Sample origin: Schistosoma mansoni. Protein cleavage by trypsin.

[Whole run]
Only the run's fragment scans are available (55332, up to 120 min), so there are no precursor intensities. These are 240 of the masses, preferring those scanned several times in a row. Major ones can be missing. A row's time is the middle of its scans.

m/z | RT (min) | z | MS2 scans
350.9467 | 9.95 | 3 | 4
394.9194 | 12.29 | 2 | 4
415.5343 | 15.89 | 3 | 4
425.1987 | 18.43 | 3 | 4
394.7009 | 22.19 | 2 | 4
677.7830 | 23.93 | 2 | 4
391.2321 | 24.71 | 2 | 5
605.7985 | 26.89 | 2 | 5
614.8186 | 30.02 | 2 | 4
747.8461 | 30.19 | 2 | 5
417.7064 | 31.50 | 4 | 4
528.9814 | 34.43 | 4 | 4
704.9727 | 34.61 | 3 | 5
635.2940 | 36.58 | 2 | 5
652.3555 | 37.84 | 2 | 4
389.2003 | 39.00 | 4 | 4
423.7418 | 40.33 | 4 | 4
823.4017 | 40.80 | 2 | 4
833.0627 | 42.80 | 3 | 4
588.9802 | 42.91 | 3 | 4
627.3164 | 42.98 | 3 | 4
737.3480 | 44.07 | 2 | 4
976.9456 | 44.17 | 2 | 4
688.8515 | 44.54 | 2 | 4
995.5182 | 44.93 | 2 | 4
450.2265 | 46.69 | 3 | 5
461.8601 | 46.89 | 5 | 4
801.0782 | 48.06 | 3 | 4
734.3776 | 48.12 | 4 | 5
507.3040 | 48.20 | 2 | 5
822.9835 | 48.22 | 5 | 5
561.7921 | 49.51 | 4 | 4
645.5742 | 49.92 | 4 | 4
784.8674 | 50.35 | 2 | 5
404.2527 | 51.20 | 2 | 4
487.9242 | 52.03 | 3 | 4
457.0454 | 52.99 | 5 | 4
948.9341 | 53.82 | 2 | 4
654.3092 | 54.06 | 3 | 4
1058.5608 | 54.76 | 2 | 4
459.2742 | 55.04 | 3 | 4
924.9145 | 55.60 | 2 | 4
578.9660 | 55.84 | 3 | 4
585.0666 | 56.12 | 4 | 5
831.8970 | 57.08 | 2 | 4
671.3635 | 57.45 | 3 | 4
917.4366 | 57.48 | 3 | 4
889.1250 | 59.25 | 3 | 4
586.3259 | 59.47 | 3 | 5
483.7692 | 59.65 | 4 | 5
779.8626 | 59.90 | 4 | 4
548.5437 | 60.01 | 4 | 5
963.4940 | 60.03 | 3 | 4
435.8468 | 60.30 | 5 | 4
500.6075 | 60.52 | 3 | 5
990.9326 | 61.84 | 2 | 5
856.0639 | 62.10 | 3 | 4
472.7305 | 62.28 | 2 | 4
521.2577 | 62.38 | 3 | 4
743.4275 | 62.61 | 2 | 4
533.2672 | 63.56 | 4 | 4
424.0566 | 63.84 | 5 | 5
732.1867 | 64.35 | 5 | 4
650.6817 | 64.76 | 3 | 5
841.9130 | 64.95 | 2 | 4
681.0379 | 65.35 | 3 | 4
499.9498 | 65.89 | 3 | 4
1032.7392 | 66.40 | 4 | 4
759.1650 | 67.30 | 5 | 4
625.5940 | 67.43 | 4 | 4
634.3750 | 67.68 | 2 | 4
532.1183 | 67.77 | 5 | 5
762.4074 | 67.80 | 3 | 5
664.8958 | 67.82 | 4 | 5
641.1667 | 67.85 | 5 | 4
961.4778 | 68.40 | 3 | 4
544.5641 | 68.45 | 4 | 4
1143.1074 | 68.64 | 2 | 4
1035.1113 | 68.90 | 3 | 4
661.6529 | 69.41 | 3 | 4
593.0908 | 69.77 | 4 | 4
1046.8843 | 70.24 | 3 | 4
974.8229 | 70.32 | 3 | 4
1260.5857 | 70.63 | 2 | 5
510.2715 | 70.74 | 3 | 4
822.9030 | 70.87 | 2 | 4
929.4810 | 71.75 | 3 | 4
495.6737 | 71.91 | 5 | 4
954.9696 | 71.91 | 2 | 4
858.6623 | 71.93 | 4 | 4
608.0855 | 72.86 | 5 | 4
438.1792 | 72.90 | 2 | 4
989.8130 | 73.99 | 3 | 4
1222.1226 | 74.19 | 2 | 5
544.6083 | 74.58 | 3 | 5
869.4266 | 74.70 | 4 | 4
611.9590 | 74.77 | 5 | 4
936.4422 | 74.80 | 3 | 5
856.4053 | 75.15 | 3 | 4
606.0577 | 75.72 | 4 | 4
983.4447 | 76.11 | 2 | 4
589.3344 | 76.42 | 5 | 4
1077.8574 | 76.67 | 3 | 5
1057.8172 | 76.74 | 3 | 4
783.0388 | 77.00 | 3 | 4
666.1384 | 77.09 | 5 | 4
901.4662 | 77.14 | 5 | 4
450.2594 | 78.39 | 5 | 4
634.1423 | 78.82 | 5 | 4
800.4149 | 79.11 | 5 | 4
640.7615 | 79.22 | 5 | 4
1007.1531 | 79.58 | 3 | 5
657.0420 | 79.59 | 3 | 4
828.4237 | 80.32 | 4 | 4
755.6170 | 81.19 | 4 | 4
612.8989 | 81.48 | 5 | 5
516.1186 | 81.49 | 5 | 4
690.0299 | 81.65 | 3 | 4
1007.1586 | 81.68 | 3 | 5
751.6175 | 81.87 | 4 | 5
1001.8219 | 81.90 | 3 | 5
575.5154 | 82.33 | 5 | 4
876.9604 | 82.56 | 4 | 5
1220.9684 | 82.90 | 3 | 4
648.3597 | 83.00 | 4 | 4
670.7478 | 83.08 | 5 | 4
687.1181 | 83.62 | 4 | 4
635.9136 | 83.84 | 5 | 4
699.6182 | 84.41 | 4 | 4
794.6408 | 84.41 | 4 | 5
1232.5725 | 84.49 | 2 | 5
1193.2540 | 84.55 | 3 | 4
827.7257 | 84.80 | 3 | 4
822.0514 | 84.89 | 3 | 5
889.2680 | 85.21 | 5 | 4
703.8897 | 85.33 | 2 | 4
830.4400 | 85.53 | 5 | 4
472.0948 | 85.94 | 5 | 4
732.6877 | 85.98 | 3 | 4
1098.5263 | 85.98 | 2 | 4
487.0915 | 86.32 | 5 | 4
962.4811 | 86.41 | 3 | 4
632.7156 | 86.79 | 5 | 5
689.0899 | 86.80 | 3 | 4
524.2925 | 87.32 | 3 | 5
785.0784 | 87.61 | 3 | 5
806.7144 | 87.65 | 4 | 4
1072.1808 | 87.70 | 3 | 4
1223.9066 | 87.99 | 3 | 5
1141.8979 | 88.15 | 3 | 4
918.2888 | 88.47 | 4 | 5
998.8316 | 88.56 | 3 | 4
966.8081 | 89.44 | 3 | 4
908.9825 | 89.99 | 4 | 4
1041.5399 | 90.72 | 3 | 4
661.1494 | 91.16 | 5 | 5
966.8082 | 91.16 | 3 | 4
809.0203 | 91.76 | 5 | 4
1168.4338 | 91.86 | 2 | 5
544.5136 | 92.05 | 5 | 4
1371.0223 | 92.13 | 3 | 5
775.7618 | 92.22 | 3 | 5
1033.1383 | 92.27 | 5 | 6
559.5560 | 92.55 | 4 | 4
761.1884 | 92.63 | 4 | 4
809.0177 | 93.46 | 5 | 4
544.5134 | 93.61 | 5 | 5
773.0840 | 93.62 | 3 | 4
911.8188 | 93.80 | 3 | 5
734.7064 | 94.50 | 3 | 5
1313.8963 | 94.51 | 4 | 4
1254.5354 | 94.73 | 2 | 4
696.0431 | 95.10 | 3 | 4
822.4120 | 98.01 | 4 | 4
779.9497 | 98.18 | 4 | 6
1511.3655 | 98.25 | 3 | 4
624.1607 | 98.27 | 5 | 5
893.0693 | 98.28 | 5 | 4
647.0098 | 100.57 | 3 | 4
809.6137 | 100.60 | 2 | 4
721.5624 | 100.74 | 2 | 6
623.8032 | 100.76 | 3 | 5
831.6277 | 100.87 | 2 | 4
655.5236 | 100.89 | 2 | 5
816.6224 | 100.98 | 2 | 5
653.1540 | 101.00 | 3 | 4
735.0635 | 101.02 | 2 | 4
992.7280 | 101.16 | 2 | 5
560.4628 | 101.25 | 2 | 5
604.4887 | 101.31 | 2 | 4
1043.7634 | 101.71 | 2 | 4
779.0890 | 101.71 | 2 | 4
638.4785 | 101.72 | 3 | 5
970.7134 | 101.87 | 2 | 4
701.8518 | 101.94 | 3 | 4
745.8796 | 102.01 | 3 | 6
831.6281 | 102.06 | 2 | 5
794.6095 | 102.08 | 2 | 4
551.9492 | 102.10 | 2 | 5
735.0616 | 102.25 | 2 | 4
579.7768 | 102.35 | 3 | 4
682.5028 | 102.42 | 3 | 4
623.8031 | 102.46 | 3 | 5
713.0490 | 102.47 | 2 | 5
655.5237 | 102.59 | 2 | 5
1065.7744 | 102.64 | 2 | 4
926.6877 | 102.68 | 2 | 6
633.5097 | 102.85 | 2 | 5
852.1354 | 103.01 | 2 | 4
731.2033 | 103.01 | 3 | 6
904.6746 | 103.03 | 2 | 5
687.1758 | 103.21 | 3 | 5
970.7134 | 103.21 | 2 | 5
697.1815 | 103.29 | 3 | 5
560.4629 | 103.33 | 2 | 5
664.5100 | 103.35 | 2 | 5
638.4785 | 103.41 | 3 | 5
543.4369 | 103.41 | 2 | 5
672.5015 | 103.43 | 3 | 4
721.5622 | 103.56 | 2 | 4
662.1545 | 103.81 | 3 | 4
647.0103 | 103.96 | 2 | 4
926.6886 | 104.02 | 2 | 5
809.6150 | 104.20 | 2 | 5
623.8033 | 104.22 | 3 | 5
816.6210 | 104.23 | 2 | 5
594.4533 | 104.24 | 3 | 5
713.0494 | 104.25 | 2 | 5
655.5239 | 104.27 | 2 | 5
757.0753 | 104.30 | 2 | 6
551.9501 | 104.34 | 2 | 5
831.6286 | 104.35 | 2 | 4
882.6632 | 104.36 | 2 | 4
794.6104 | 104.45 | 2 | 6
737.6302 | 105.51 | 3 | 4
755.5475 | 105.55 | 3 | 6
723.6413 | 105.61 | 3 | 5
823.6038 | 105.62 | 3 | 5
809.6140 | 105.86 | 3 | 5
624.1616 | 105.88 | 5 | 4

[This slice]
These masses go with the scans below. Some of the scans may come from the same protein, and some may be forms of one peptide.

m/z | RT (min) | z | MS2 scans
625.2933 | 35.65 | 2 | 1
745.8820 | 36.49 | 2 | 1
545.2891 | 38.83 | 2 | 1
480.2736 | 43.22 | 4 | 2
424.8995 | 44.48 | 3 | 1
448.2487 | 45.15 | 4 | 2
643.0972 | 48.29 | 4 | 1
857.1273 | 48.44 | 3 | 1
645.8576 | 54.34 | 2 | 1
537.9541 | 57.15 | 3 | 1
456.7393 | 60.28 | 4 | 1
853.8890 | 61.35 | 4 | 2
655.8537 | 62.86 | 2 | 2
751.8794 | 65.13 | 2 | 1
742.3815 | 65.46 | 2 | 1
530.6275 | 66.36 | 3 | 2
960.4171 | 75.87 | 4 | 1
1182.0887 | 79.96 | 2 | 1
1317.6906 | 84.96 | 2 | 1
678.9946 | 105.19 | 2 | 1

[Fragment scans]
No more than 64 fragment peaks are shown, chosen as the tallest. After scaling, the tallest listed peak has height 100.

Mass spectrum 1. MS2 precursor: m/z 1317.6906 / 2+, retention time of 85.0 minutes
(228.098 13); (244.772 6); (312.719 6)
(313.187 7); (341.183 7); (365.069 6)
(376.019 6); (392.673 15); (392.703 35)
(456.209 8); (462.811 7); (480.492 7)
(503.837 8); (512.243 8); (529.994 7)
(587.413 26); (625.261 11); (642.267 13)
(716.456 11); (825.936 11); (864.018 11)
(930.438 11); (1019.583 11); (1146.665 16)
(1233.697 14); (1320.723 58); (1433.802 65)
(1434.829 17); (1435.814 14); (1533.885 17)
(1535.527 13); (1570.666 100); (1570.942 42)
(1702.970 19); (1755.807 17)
Fragment annotation: y5 (587.413) | y6 (716.456) | y10 (1146.665) | y11 (1233.697) | y12 (1320.723) | y13 (1433.802) | y16 (1702.970) | b3-H2O (228.098) | b4-H2O (341.183) | b5-NH3 (456.209) | b6-H2O (512.243) | b7-NH3 (642.267)
Proposed sequence: SGTINGEDASGLVISSTESLETLLIK
Chance of being right: 0.90
From: Putative chloride intracellular channel (G4VGU2)

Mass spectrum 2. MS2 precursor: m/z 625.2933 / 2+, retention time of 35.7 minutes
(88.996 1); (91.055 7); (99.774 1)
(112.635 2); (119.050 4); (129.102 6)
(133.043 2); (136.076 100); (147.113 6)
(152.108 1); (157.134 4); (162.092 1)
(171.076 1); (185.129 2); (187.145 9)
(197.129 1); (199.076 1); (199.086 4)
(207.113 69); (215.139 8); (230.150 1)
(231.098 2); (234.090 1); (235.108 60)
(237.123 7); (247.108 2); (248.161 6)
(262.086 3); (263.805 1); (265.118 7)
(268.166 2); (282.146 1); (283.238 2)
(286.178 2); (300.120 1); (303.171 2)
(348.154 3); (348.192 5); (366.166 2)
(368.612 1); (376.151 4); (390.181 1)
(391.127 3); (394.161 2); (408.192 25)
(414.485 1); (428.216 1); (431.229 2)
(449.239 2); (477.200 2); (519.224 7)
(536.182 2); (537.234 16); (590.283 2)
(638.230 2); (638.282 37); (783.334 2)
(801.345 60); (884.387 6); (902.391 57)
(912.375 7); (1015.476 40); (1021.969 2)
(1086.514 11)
Fragment annotation: y1 (147.113) | y2 (248.161) | y3 (408.192) | y4 (537.234) | y5 (638.282) | y6 (801.345) | y7 (902.391) | y8 (1015.476) | y9 (1086.514) | b2 (235.108) | b3 (348.192) | b4 (449.239) | y1-H2O (129.102) | y2-H2O (230.150) | y3-H2O (390.181) | y4-H2O (519.224) | y6-H2O (783.334) | y7-H2O (884.387) | b4-H2O (431.229) | a2 (207.113) | internal AL-CO (157.134) | internal AL (185.129) | internal LT-CO (187.145) | internal LT-H2O (197.129) | internal LT (215.139) | internal TE (231.098) | internal C[Carbamidomethyl]T-CO (234.090) | internal TY-CO (237.123) | internal TY-H2O (247.108) | internal C[Carbamidomethyl]T (262.086) | internal TY (265.118) | internal ALT-H2O (268.166) | internal ALT (286.178) | internal TYT-H2O (348.154) | internal TYT (366.166) | internal YTE-H2O (376.151) | internal TEC[Carbamidomethyl] (391.127) | internal YTE (394.161) | imm. C(cam) (133.043) | imm. Y (136.076)
Proposed sequence: YALTYTEC[Carbamidomethyl]TK
Chance of being right: 0.99
From: 40S ribosomal protein S4 (G4VS96)

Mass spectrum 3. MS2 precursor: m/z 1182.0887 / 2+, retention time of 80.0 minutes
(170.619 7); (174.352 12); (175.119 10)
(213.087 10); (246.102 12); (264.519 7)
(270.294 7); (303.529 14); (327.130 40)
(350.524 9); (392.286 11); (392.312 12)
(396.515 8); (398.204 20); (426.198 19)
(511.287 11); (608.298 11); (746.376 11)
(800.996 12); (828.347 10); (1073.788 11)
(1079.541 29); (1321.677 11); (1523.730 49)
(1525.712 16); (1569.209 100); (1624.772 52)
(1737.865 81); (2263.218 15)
Fragment annotation: y1 (175.119) | y6 (746.376) | y9 (1079.541) | y11 (1321.677) | y13 (1523.730) | y14 (1624.772) | y15 (1737.865) | b6-H2O (608.298) | internal PD (213.087) | internal PDN (327.130) | internal PDNV (426.198)
Proposed sequence: SLPDNVLTSDLESFVVEQTNR
Chance of being right: 0.90
From: Apoptosis inhibitor, putative (G4LV39)

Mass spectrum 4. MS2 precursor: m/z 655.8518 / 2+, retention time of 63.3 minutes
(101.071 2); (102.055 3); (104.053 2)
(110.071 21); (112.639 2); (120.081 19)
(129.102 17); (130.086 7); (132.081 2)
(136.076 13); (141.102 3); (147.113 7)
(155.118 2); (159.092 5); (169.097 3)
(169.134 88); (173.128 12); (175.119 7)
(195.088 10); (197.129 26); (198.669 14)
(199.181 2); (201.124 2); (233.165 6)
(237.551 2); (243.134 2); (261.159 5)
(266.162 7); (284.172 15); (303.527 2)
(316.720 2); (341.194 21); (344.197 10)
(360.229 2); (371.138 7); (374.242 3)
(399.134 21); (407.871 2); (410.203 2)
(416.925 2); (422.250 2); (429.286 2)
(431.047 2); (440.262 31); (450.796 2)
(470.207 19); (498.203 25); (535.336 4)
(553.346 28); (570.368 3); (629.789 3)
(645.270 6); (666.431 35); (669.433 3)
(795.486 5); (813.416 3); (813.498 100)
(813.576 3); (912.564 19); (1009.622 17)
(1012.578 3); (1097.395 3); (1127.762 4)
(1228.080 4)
Fragment annotation: y1 (147.113) | y2 (284.172) | y3 (341.194) | y4 (440.262) | y5 (553.346) | y6 (666.431) | y7 (813.498) | y8 (912.564) | y9 (1009.622) | b4 (399.134) | b5 (498.203) | b6 (645.270) | y1-H2O (129.102) | y1-NH3 (130.086) | y2-H2O (266.162) | y4-H2O (422.250) | a4 (371.138) | a5 (470.207) | internal AP-CO (141.102) | internal AP (169.097) | internal PV-CO (169.134) | internal GH (195.088) | internal PV (197.129) | internal FI-CO (233.165) | internal FI (261.159) | internal PVF (344.197) | internal VFI (360.229) | internal FII (374.242) | internal PVFII (570.368) | internal PVFIIV (669.433) | imm. H (110.071) | imm. F (120.081)
Proposed sequence: C[Pyro-carbamidomethyl]SAPVFIIVGHK
Chance of being right: 0.70
From: Rab-related GTP-binding protein (G4VK66), if the peptide is right

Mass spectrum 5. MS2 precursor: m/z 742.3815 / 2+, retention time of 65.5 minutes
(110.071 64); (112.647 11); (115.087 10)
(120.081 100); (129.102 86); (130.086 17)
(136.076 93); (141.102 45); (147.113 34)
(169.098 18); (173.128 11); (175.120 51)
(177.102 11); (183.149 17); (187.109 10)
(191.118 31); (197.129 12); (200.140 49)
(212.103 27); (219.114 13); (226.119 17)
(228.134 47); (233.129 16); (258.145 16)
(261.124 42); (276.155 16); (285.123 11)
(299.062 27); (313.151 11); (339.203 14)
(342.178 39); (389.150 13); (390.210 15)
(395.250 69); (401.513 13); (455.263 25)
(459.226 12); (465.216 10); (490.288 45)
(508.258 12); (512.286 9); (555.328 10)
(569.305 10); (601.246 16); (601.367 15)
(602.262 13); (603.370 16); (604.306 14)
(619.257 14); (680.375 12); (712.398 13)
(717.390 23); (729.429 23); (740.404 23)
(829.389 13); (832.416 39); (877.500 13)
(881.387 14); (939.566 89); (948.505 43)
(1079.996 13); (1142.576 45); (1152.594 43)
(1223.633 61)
Fragment annotation: y1 (147.113) | y2 (276.155) | y4 (490.288) | y5 (603.370) | y8 (948.505) | y10 (1152.594) | y11 (1223.633) | b2 (261.124) | b8 (881.387) | y1-H2O (129.102) | y1-NH3 (130.086) | y2-H2O (258.145) | a2 (233.129) | internal PAG (226.119) | internal MDVI (459.226) | internal PAGFMD (619.257) | imm. F (120.081) | imm. Y (136.076)
Proposed sequence: YPAGFMDVITIEK
Chance of being right: 0.99
From: 40S ribosomal protein S4 (G4VS96)
Likely interfering peptide: AFEYLSSGNIPNVDIVDQSR (3+), giving y1 (175.120) | b2 (219.114) | y3 (390.210) | y5 (604.306) | y6 (717.390) | y7 (832.416) | y10 (1142.576)

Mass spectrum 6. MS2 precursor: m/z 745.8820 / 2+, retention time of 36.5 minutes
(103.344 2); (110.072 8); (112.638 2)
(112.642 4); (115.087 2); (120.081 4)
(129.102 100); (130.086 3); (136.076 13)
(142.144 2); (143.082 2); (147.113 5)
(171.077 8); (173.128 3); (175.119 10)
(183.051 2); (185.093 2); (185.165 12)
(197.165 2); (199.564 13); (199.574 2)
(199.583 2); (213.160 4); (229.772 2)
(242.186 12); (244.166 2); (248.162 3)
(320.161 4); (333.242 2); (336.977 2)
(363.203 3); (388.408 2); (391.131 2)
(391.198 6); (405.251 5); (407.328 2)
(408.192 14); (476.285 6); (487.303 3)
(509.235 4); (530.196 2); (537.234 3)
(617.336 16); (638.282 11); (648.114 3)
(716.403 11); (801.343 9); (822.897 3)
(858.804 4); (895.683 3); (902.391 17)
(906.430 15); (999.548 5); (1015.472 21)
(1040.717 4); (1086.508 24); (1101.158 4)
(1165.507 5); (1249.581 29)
Against scan 2, this peptide measures about 241.18 Da heavier. Recurring here: scan 2's y2, y3, y4, y5, y6, y7, y8 and y9. Moved by the same mass: that scan's b2 to 476.285 (b4 here).
Fragment annotation: y1 (147.113) | y2 (248.162) | y3 (408.192) | y4 (537.234) | y5 (638.282) | y6 (801.343) | y7 (902.391) | y8 (1015.472) | y9 (1086.508) | y10 (1249.581) | b2 (242.186) | b3 (405.251) | b4 (476.285) | y1-H2O (129.102) | y1-NH3 (130.086) | internal KYA (363.203) | internal TEC[Carbamidomethyl] (391.131) | imm. Y (136.076)
Proposed sequence: LKYALTYTEC[Carbamidomethyl]TK
Chance of being right: 0.99
From: 40S ribosomal protein S4 (G4VS96)

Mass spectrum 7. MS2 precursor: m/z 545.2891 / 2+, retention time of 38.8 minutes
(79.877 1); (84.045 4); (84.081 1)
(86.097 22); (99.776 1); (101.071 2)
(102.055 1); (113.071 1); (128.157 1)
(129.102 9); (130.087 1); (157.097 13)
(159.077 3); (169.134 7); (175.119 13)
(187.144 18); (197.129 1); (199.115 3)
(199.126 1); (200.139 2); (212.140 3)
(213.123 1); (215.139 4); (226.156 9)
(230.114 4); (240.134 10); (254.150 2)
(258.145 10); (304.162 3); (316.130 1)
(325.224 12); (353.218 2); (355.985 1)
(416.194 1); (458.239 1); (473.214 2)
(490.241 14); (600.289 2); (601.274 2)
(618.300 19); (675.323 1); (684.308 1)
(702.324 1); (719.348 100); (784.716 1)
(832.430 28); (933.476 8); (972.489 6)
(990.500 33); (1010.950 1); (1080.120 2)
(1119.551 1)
Fragment annotation: y1 (175.119) | y2 (304.162) | y3 (490.241) | y4 (618.300) | y5 (719.348) | y6 (832.430) | y7 (933.476) | y8 (990.500) | b2 (157.097) | b3 (258.145) | y3-NH3 (473.214) | y4-H2O (600.289) | y4-NH3 (601.274) | y5-NH3 (702.324) | y7-H2O++ (458.239) | y8-H2O (972.489) | b3-H2O (240.134) | b4-H2O (353.218) | a2 (129.102) | internal GT (159.077) | internal TI-CO (187.144) | internal TI-H2O (197.129) | internal TI (215.139) | internal TQ (230.114) | internal WE (316.130) | internal TQW (416.194) | imm. E-H2O (84.045) | imm. L/I (86.097) | imm. Q (101.071) | imm. E (102.055)
Proposed sequence: VGTITQWER
Chance of being right: 0.99
From: 40S ribosomal protein S4 (G4VS96)

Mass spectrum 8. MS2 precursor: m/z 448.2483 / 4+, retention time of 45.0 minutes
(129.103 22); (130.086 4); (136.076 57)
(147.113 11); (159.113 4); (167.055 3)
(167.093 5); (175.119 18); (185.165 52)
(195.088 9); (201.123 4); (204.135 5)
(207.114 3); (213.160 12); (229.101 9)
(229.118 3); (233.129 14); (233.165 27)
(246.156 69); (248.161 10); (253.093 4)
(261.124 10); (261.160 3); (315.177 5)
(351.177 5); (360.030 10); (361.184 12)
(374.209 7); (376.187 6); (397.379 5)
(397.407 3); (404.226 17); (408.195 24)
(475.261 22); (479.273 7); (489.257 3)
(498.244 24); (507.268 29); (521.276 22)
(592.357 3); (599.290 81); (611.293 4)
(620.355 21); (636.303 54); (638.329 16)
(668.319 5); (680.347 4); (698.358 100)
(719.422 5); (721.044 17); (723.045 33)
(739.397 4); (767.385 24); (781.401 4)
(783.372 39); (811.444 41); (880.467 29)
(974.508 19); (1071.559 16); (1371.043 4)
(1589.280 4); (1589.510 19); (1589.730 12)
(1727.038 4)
Fragment annotation: y1 (175.119) | y2 (246.156) | y3 (361.184) | y4 (498.244) | y5 (599.290) | y6 (698.358) | y7 (811.444) | y8 (974.508) | y9 (1071.559) | b2 (213.160) | b7 (620.355) | b8 (719.422) | y6-H2O (680.347) | a2 (185.165) | a7 (592.357) | internal GH-CO (167.093) | internal GH (195.088) | internal VT (201.123) | internal PY-CO (233.129) | internal HD (253.093) | internal PY (261.124) | internal VGHG (351.177) | internal PYI (374.209) | imm. Y (136.076)
Proposed sequence: VLVGHGGVPYIVTHDAR
Chance of being right: 0.99
From: 40S ribosomal protein S4 (G4VS96)

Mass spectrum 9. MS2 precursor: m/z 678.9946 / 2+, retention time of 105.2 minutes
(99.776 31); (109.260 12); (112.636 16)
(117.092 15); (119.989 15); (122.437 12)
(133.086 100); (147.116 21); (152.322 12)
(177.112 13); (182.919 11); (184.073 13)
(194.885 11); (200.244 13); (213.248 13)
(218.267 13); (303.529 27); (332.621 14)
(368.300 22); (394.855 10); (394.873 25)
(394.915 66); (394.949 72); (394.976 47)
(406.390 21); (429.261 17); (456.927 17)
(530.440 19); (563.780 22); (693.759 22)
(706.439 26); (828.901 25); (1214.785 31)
Fragment annotation: -
Proposed sequence: no confident match

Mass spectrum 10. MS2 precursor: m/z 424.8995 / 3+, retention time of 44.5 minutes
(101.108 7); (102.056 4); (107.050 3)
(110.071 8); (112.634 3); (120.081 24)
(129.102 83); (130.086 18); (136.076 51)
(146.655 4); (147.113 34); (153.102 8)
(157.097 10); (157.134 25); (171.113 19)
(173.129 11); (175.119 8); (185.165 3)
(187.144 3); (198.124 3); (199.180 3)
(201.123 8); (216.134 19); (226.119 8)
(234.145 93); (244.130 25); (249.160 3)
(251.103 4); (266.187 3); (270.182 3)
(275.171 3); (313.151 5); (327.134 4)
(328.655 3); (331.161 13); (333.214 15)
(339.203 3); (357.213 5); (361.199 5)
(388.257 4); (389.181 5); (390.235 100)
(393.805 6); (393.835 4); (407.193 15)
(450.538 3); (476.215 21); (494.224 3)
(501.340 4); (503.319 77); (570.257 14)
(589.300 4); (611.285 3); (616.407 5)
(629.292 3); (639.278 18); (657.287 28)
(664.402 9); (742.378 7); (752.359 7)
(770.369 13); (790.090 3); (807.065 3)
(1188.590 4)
Fragment annotation: y1 (147.113) | y2 (234.145) | y3 (333.214) | y4 (390.235) | y5 (503.319) | y6 (616.407) | b2 (244.130) | b3 (407.193) | b4 (570.257) | b5 (657.287) | b6 (770.369) | y1-H2O (129.102) | y1-NH3 (130.086) | b2-H2O (226.119) | b3-H2O (389.181) | b5-H2O (639.278) | b6-H2O (752.359) | a1 (101.108) | a2 (216.134) | a5 (629.292) | a6 (742.378) | internal GV (157.097) | internal LG (171.113) | internal SI-CO (173.129) | internal SI (201.123) | internal YS (251.103) | internal LGV (270.182) | internal YY (327.134) | internal LGVS (357.213) | imm. Y (136.076)
Proposed sequence: KDYYSILGVSK
Chance of being right: 0.99
From: DNAj homolog subfamily A member, putative (A0A3Q0KJE9)

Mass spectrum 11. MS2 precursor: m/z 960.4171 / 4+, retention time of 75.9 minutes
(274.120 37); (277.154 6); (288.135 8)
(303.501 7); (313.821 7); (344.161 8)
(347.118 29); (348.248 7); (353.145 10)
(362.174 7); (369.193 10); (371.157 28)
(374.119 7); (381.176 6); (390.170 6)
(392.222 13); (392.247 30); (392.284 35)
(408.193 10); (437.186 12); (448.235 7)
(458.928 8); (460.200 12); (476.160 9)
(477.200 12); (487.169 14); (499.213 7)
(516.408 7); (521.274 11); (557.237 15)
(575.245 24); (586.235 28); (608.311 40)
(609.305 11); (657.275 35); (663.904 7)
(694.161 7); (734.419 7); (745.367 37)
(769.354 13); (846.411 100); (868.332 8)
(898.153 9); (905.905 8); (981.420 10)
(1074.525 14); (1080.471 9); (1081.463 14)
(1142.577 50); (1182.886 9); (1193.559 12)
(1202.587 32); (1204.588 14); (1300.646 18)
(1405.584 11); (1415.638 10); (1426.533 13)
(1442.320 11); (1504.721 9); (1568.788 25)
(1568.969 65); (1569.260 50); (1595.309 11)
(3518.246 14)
Fragment annotation: y3 (408.193) | y4 (521.274) | y5 (608.311) | y6 (745.367) | y7 (846.411) | y10 (1202.587) | b5 (575.245) | b17++ (1081.463) | b4-H2O (371.157) | b5-H2O (557.237) | internal YPT-H2O (344.161) | internal YPT (362.174) | internal C[Carbamidomethyl]IY (437.186) | internal WC[Carbamidomethyl]I (460.200) | internal EWC[Carbamidomethyl] (476.160) | internal PTYD (477.200)
Proposed sequence: TGTEWC[Carbamidomethyl]IYPTYDYTHC[Carbamidomethyl]LC[Carbamidomethyl]DSIENITHSLC[Carbamidomethyl]TK
Chance of being right: 0.90
From: glutamine--tRNA ligase (A0A5K4FFE7)

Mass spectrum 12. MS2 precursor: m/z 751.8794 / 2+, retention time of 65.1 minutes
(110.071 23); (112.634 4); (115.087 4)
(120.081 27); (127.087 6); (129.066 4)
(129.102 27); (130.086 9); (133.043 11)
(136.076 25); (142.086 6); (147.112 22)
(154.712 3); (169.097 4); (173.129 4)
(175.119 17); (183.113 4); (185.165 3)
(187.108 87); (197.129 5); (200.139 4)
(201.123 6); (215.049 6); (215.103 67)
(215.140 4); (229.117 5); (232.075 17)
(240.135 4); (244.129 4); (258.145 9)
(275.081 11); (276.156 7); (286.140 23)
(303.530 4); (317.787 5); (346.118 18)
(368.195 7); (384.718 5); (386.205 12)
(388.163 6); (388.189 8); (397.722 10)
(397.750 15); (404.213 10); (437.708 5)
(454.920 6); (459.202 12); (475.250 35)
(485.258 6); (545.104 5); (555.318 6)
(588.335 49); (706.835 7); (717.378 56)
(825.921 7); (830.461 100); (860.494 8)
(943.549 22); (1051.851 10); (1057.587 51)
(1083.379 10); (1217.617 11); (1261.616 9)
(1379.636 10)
Fragment annotation: y1 (147.112) | y2 (276.156) | y3 (404.213) | y4 (475.250) | y5 (588.335) | y6 (717.378) | y7 (830.461) | y8 (943.549) | y9 (1057.587) | y10 (1217.617) | b2 (215.103) | b3 (286.140) | y1-H2O (129.102) | y1-NH3 (130.086) | y3-H2O (386.205) | a2 (187.108) | a3 (258.145) | internal AC[Carbamidomethyl] (232.075) | internal C[Carbamidomethyl]N (275.081) | internal AC[Carbamidomethyl]N (346.118) | internal C[Carbamidomethyl]NL (388.163) | internal AC[Carbamidomethyl]NL (459.202) | imm. C(cam) (133.043)
Proposed sequence: DVAC[Carbamidomethyl]NLLELAQEK
Chance of being right: 0.99
From: LGG (Q26536)

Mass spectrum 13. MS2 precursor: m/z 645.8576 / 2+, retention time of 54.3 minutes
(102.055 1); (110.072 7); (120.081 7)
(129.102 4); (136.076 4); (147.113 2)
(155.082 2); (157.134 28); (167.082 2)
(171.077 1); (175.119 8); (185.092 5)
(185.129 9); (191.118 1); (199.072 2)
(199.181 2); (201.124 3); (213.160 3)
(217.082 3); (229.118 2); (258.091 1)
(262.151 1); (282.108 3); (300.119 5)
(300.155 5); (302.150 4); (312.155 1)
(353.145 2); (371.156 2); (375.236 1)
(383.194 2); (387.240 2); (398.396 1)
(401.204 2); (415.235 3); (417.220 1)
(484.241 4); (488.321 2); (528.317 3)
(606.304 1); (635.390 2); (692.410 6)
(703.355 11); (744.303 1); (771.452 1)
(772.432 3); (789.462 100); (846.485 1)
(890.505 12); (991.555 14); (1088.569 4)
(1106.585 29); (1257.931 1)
Fragment annotation: y1 (175.119) | y2 (262.151) | y3 (375.236) | y4 (488.321) | y5 (635.390) | y6 (692.410) | y7 (789.462) | y8 (890.505) | y9 (991.555) | y10 (1106.585) | b2 (185.129) | b3 (300.155) | b4 (401.204) | y7-H2O (771.452) | y7-NH3 (772.432) | y10-H2O (1088.569) | b4-H2O (383.194) | b5-H2O (484.241) | a2 (157.134) | internal PG (155.082) | internal DT-H2O (199.072) | internal LS (201.124) | internal DT (217.082) | internal ID (229.118) | internal PGF (302.150) | internal PGFI (415.235) | internal PGFIL (528.317) | imm. F (120.081)
Proposed sequence: AIDTTPGFILSR
Chance of being right: 0.99
From: DNAj homolog subfamily A member, putative (A0A3Q0KJE9)

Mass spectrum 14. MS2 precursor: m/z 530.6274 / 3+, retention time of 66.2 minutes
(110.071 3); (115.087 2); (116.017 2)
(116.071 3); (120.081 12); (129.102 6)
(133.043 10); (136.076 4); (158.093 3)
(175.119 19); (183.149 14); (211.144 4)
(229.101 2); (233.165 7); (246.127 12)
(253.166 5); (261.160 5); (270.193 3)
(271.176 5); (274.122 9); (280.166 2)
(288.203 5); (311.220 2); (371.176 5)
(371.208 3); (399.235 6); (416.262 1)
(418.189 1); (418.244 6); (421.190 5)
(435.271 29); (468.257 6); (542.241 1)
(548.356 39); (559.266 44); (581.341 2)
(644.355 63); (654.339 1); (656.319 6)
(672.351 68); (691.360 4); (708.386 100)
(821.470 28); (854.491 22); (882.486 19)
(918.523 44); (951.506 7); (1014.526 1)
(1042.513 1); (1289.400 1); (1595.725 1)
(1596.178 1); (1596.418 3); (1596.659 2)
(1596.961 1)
Fragment annotation: y1 (175.119) | y2 (288.203) | y3 (435.271) | y4 (548.356) | y5 (708.386) | y6 (821.470) | y7 (918.523) | b2 (270.193) | b3 (399.235) | b4 (559.266) | b5 (672.351) | b7 (882.486) | b8 (1042.513) | y1-NH3 (158.093) | y2-NH3 (271.176) | y3-NH3 (418.244) | y5-NH3 (691.360) | b2-NH3 (253.166) | b4-NH3 (542.241) | b5-H2O (654.339) | a5 (644.355) | a7 (854.491) | a8 (1014.526) | internal LP-CO (183.149) | internal LP (211.144) | internal IF-CO (233.165) | internal C[Carbamidomethyl]L-CO (246.127) | internal IF (261.160) | internal C[Carbamidomethyl]L (274.122) | internal C[Carbamidomethyl]LP (371.176) | internal C[Carbamidomethyl]IF (421.190) | imm. F (120.081) | imm. C(cam) (133.043)
Proposed sequence: LREC[Carbamidomethyl]LPLC[Carbamidomethyl]IFLR
Chance of being right: 0.99
From: 40S ribosomal protein S4 (G4VS96)

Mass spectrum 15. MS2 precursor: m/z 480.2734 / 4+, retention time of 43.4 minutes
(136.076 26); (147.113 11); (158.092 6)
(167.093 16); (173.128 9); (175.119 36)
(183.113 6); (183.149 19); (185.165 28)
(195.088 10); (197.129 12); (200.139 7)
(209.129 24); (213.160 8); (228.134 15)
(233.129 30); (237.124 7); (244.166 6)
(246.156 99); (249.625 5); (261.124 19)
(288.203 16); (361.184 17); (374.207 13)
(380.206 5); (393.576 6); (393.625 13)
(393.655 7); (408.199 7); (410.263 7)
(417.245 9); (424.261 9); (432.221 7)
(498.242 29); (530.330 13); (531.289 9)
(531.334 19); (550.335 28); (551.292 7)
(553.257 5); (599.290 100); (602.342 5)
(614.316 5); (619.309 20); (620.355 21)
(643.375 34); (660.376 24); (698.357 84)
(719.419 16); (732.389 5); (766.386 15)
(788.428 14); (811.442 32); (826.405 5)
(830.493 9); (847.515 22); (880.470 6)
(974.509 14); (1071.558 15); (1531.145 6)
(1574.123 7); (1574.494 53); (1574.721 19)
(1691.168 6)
Against scan 8, this peptide measures about 128.10 Da heavier. Shared peaks include scan 8's y2, y3, y4, y5, y6, y7, y8 and y9. Shifted by that mass: scan 8's b8 to 847.515 (b9 here).
Fragment annotation: y1 (175.119) | y2 (246.156) | y3 (361.184) | y4 (498.242) | y4++ (249.625) | y5 (599.290) | y6 (698.357) | y7 (811.442) | y8 (974.509) | y9 (1071.558) | b9 (847.515) | b9++ (424.261) | y1-NH3 (158.092) | b9-NH3 (830.493) | b12-NH3++ (602.342) | internal GH-CO (167.093) | internal VL-CO (185.165) | internal GH (195.088) | internal VP (197.129) | internal VL (213.160) | internal PY-CO (233.129) | internal PY (261.124) | internal PYI (374.207) | imm. Y (136.076)
Proposed sequence: KVLVGHGGVPYIVTHDAR
Chance of being right: 0.99
From: 40S ribosomal protein S4 (G4VS96)

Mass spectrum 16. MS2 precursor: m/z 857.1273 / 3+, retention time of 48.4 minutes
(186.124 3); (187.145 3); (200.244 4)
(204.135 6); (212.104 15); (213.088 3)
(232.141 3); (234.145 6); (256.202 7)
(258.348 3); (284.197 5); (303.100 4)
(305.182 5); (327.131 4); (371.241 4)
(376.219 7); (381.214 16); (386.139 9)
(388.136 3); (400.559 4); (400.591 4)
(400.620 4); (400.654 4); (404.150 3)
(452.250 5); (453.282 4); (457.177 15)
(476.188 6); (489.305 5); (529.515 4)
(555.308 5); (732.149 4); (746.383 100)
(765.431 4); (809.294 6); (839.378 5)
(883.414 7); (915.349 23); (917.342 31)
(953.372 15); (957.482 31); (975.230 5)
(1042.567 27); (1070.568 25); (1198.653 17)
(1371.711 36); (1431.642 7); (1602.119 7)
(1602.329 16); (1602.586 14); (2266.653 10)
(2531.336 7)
Fragment annotation: y2 (204.135) | y3 (305.182) | y4 (376.219) | y5 (489.305) | y13 (1371.711) | b3 (371.241) | b3++ (186.124) | b6 (746.383) | b8 (957.482) | b9 (1070.568) | b10 (1198.653) | a2 (187.145) | a9 (1042.567) | internal PN (212.104) | internal PD (213.088) | internal DPN (327.131) | internal PNIK (453.282)
Proposed sequence: TIRYPDPNIKPNDTIQVDIATGK
Chance of being right: 0.90
From: 40S ribosomal protein S4 (G4VS96)

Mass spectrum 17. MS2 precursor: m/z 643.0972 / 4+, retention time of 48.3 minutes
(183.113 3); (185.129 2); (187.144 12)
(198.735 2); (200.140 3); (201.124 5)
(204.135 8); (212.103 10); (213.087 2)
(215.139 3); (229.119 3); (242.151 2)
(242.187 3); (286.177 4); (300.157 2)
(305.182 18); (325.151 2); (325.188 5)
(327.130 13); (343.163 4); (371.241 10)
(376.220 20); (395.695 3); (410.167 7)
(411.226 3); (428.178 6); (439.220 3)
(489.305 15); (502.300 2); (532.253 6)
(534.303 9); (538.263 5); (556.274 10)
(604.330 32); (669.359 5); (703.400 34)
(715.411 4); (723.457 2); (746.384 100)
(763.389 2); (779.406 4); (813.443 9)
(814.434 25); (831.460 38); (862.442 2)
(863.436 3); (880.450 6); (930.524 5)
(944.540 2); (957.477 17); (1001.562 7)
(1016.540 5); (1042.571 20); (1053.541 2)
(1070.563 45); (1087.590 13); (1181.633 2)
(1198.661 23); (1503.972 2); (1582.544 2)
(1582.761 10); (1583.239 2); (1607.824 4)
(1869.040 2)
Same neutral mass as scan 16, at another charge and at about the same time. Recurring here: scan 16's b6, b8, b9, b10, y2, y3, y4 and y5.
Fragment annotation: y2 (204.135) | y3 (305.182) | y4 (376.220) | y5 (489.305) | y6 (604.330) | y7 (703.400) | y8 (831.460) | y9 (944.540) | b2 (215.139) | b3 (371.241) | b4 (534.303) | b6 (746.384) | b8 (957.477) | b9 (1070.563) | b10 (1198.661) | y8-H2O (813.443) | y8-NH3 (814.434) | b9-NH3 (1053.541) | b10-NH3 (1181.633) | b14-H2O (1607.824) | a2 (187.144) | a9 (1042.571) | internal IA (185.129) | internal DI-CO (201.124) | internal PN (212.103) | internal PD (213.087) | internal DI (229.119) | internal IQ (242.151) | internal IK (242.187) | internal DIA (300.157) | internal PNI (325.188) | internal DPN (327.130) | internal QVD (343.163) | internal PNDT (428.178) | internal RYPD (532.253)
Proposed sequence: TIRYPDPNIKPNDTIQVDIATGK
Chance of being right: 0.99
From: 40S ribosomal protein S4 (G4VS96)
Likely interfering peptide: TAIAVDTIINQK (2+), giving b3 (286.177) | y4 (502.300) | y8 (930.524) | y9 (1001.562)

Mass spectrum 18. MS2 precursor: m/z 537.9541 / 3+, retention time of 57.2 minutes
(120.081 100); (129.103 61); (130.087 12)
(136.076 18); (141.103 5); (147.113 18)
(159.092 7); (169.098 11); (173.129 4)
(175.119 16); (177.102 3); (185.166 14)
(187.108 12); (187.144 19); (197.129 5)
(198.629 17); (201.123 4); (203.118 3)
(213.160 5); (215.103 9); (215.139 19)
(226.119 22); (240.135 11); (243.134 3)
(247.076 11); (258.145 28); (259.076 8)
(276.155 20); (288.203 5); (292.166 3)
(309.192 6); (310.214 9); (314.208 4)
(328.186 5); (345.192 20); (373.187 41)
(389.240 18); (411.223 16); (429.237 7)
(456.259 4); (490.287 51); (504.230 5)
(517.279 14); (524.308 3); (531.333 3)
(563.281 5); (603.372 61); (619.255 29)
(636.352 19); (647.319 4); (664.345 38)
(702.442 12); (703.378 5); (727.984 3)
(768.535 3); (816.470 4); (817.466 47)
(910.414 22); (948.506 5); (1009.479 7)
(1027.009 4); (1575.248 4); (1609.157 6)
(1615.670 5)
Compared with scan 5, the neutral mass is about 128.09 Da heavier. The peaks in common include scan 5's y1, y2, y4, y5 and y8. Moved by the same mass: scan 5's b8 to 1009.479 (b9 here).
Fragment annotation: y1 (147.113) | y2 (276.155) | y3 (389.240) | y4 (490.287) | y5 (603.372) | y6 (702.442) | y7 (817.466) | y8 (948.506) | b2 (292.166) | b5 (517.279) | b6 (664.345) | b8 (910.414) | b9 (1009.479) | y1-H2O (129.103) | y1-NH3 (130.087) | y2-H2O (258.145) | b6-NH3 (647.319) | a6 (636.352) | internal PA-CO (141.103) | internal PA (169.098) | internal VI-CO (185.166) | internal DV-CO (187.108) | internal IT-CO (187.144) | internal IT-H2O (197.129) | internal VI (213.160) | internal DV (215.103) | internal IT (215.139) | internal PAG (226.119) | internal IE (243.134) | internal MD (247.076) | internal VIT (314.208) | internal DVI (328.186) | internal PAGF (373.187) | internal DVIT (429.237) | internal PAGFM (504.230) | internal PAGFMD (619.255) | imm. F (120.081) | imm. Y (136.076)
Proposed sequence: KYPAGFMDVITIEK
Chance of being right: 0.99
From: 40S ribosomal protein S4 (G4VS96)

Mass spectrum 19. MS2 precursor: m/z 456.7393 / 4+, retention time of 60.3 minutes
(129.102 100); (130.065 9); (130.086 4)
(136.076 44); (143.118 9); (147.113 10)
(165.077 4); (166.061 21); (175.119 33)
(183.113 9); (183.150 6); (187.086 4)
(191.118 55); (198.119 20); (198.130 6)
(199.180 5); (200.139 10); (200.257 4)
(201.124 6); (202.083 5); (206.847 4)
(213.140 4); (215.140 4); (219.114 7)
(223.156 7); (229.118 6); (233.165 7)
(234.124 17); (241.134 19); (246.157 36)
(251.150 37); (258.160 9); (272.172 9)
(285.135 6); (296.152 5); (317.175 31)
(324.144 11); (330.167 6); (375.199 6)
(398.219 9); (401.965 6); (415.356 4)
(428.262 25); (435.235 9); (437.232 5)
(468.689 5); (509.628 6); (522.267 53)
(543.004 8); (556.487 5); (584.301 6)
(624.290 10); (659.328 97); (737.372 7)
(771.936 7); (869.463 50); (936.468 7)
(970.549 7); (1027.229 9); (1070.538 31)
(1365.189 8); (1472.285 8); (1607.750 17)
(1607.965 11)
Fragment annotation: y1 (175.119) | y2 (246.157) | y3 (375.199) | y4 (522.267) | y5 (659.328) | y5++ (330.167) | y7 (869.463) | y7++ (435.235) | y9 (1070.538) | b2 (219.114) | a2 (191.118) | internal FIH (398.219) | internal IHW (437.232) | internal FIHW (584.301)
Proposed sequence: AFIHWVSNPLHFEAR
Chance of being right: 0.99
From: glutamine--tRNA ligase (A0A5K4FFE7)

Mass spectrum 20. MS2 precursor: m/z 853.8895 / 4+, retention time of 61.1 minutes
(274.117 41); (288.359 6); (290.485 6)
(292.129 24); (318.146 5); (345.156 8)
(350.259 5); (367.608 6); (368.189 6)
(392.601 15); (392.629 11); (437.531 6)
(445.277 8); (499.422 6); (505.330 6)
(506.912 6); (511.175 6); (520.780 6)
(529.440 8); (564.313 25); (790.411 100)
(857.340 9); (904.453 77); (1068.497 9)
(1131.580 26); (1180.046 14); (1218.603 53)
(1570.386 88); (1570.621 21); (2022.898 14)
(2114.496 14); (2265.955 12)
Fragment annotation: y4 (564.313) | y6 (790.411) | y7 (904.453) | y9 (1131.580) | y10 (1218.603) | y21++ (1180.046) | b3 (292.129) | b3-H2O (274.117) | b4-H2O (345.156)
Proposed sequence: FGSASTQNNFGGGQSHGFEFHSNINPEELFR
Chance of being right: 0.60
From: DNAj homolog subfamily A member, putative (A0A3Q0KJE9), if the peptide is right

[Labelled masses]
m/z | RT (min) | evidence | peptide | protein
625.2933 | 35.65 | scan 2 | YALTYTEC[Carbamidomethyl]TK | 40S ribosomal protein S4 (G4VS96)
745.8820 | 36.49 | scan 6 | LKYALTYTEC[Carbamidomethyl]TK | 40S ribosomal protein S4 (G4VS96)
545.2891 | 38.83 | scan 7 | VGTITQWER | 40S ribosomal protein S4 (G4VS96)
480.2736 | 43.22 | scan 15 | KVLVGHGGVPYIVTHDAR | 40S ribosomal protein S4 (G4VS96)
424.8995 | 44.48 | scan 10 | KDYYSILGVSK | DNAj homolog subfamily A member, putative (A0A3Q0KJE9)
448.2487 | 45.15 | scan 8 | VLVGHGGVPYIVTHDAR | 40S ribosomal protein S4 (G4VS96)
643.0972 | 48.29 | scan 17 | TIRYPDPNIKPNDTIQVDIATGK | 40S ribosomal protein S4 (G4VS96)
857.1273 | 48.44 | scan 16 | TIRYPDPNIKPNDTIQVDIATGK | 40S ribosomal protein S4 (G4VS96)
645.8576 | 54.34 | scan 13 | AIDTTPGFILSR | DNAj homolog subfamily A member, putative (A0A3Q0KJE9)
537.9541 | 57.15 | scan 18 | KYPAGFMDVITIEK | 40S ribosomal protein S4 (G4VS96)
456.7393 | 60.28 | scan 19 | AFIHWVSNPLHFEAR | glutamine--tRNA ligase (A0A5K4FFE7)
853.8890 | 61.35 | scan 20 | FGSASTQNNFGGGQSHGFEFHSNINPEELFR (uncertain) | DNAj homolog subfamily A member, putative (A0A3Q0KJE9), if the peptide is right
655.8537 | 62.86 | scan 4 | C[Pyro-carbamidomethyl]SAPVFIIVGHK (uncertain) | Rab-related GTP-binding protein (G4VK66), if the peptide is right
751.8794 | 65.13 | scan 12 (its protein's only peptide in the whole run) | DVAC[Carbamidomethyl]NLLELAQEK | LGG (Q26536) (rests on one peptide)
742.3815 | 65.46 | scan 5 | YPAGFMDVITIEK | 40S ribosomal protein S4 (G4VS96)
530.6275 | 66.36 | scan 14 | LREC[Carbamidomethyl]LPLC[Carbamidomethyl]IFLR | 40S ribosomal protein S4 (G4VS96)
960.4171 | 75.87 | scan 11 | TGTEWC[Carbamidomethyl]IYPTYDYTHC[Carbamidomethyl]LC[Carbamidomethyl]DSIENITHSLC[Carbamidomethyl]TK | glutamine--tRNA ligase (A0A5K4FFE7)
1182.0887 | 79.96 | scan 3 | SLPDNVLTSDLESFVVEQTNR | Apoptosis inhibitor, putative (G4LV39)
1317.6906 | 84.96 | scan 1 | SGTINGEDASGLVISSTESLETLLIK | Putative chloride intracellular channel (G4VGU2)
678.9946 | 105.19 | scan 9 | not assigned | -

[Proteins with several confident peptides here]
- Scans 2, 5, 6, 7, 8, 14, 15, 16, 17 and 18: 9 peptides of 40S ribosomal protein S4 (G4VS96). These scans cover residues 39-50, 53-64, 82-95, 129-169 and 193-201 of its 264 residues.
- Scans 10 and 13: 2 peptides of DNAj homolog subfamily A member, putative (A0A3Q0KJE9). These scans cover residues 35-45 and 408-419 of its 453 residues. Scan 20 may belong here too.
- Scans 11 and 19: 2 peptides of glutamine--tRNA ligase (A0A5K4FFE7). These scans cover residues 213-243 and 465-479 of its 562 residues.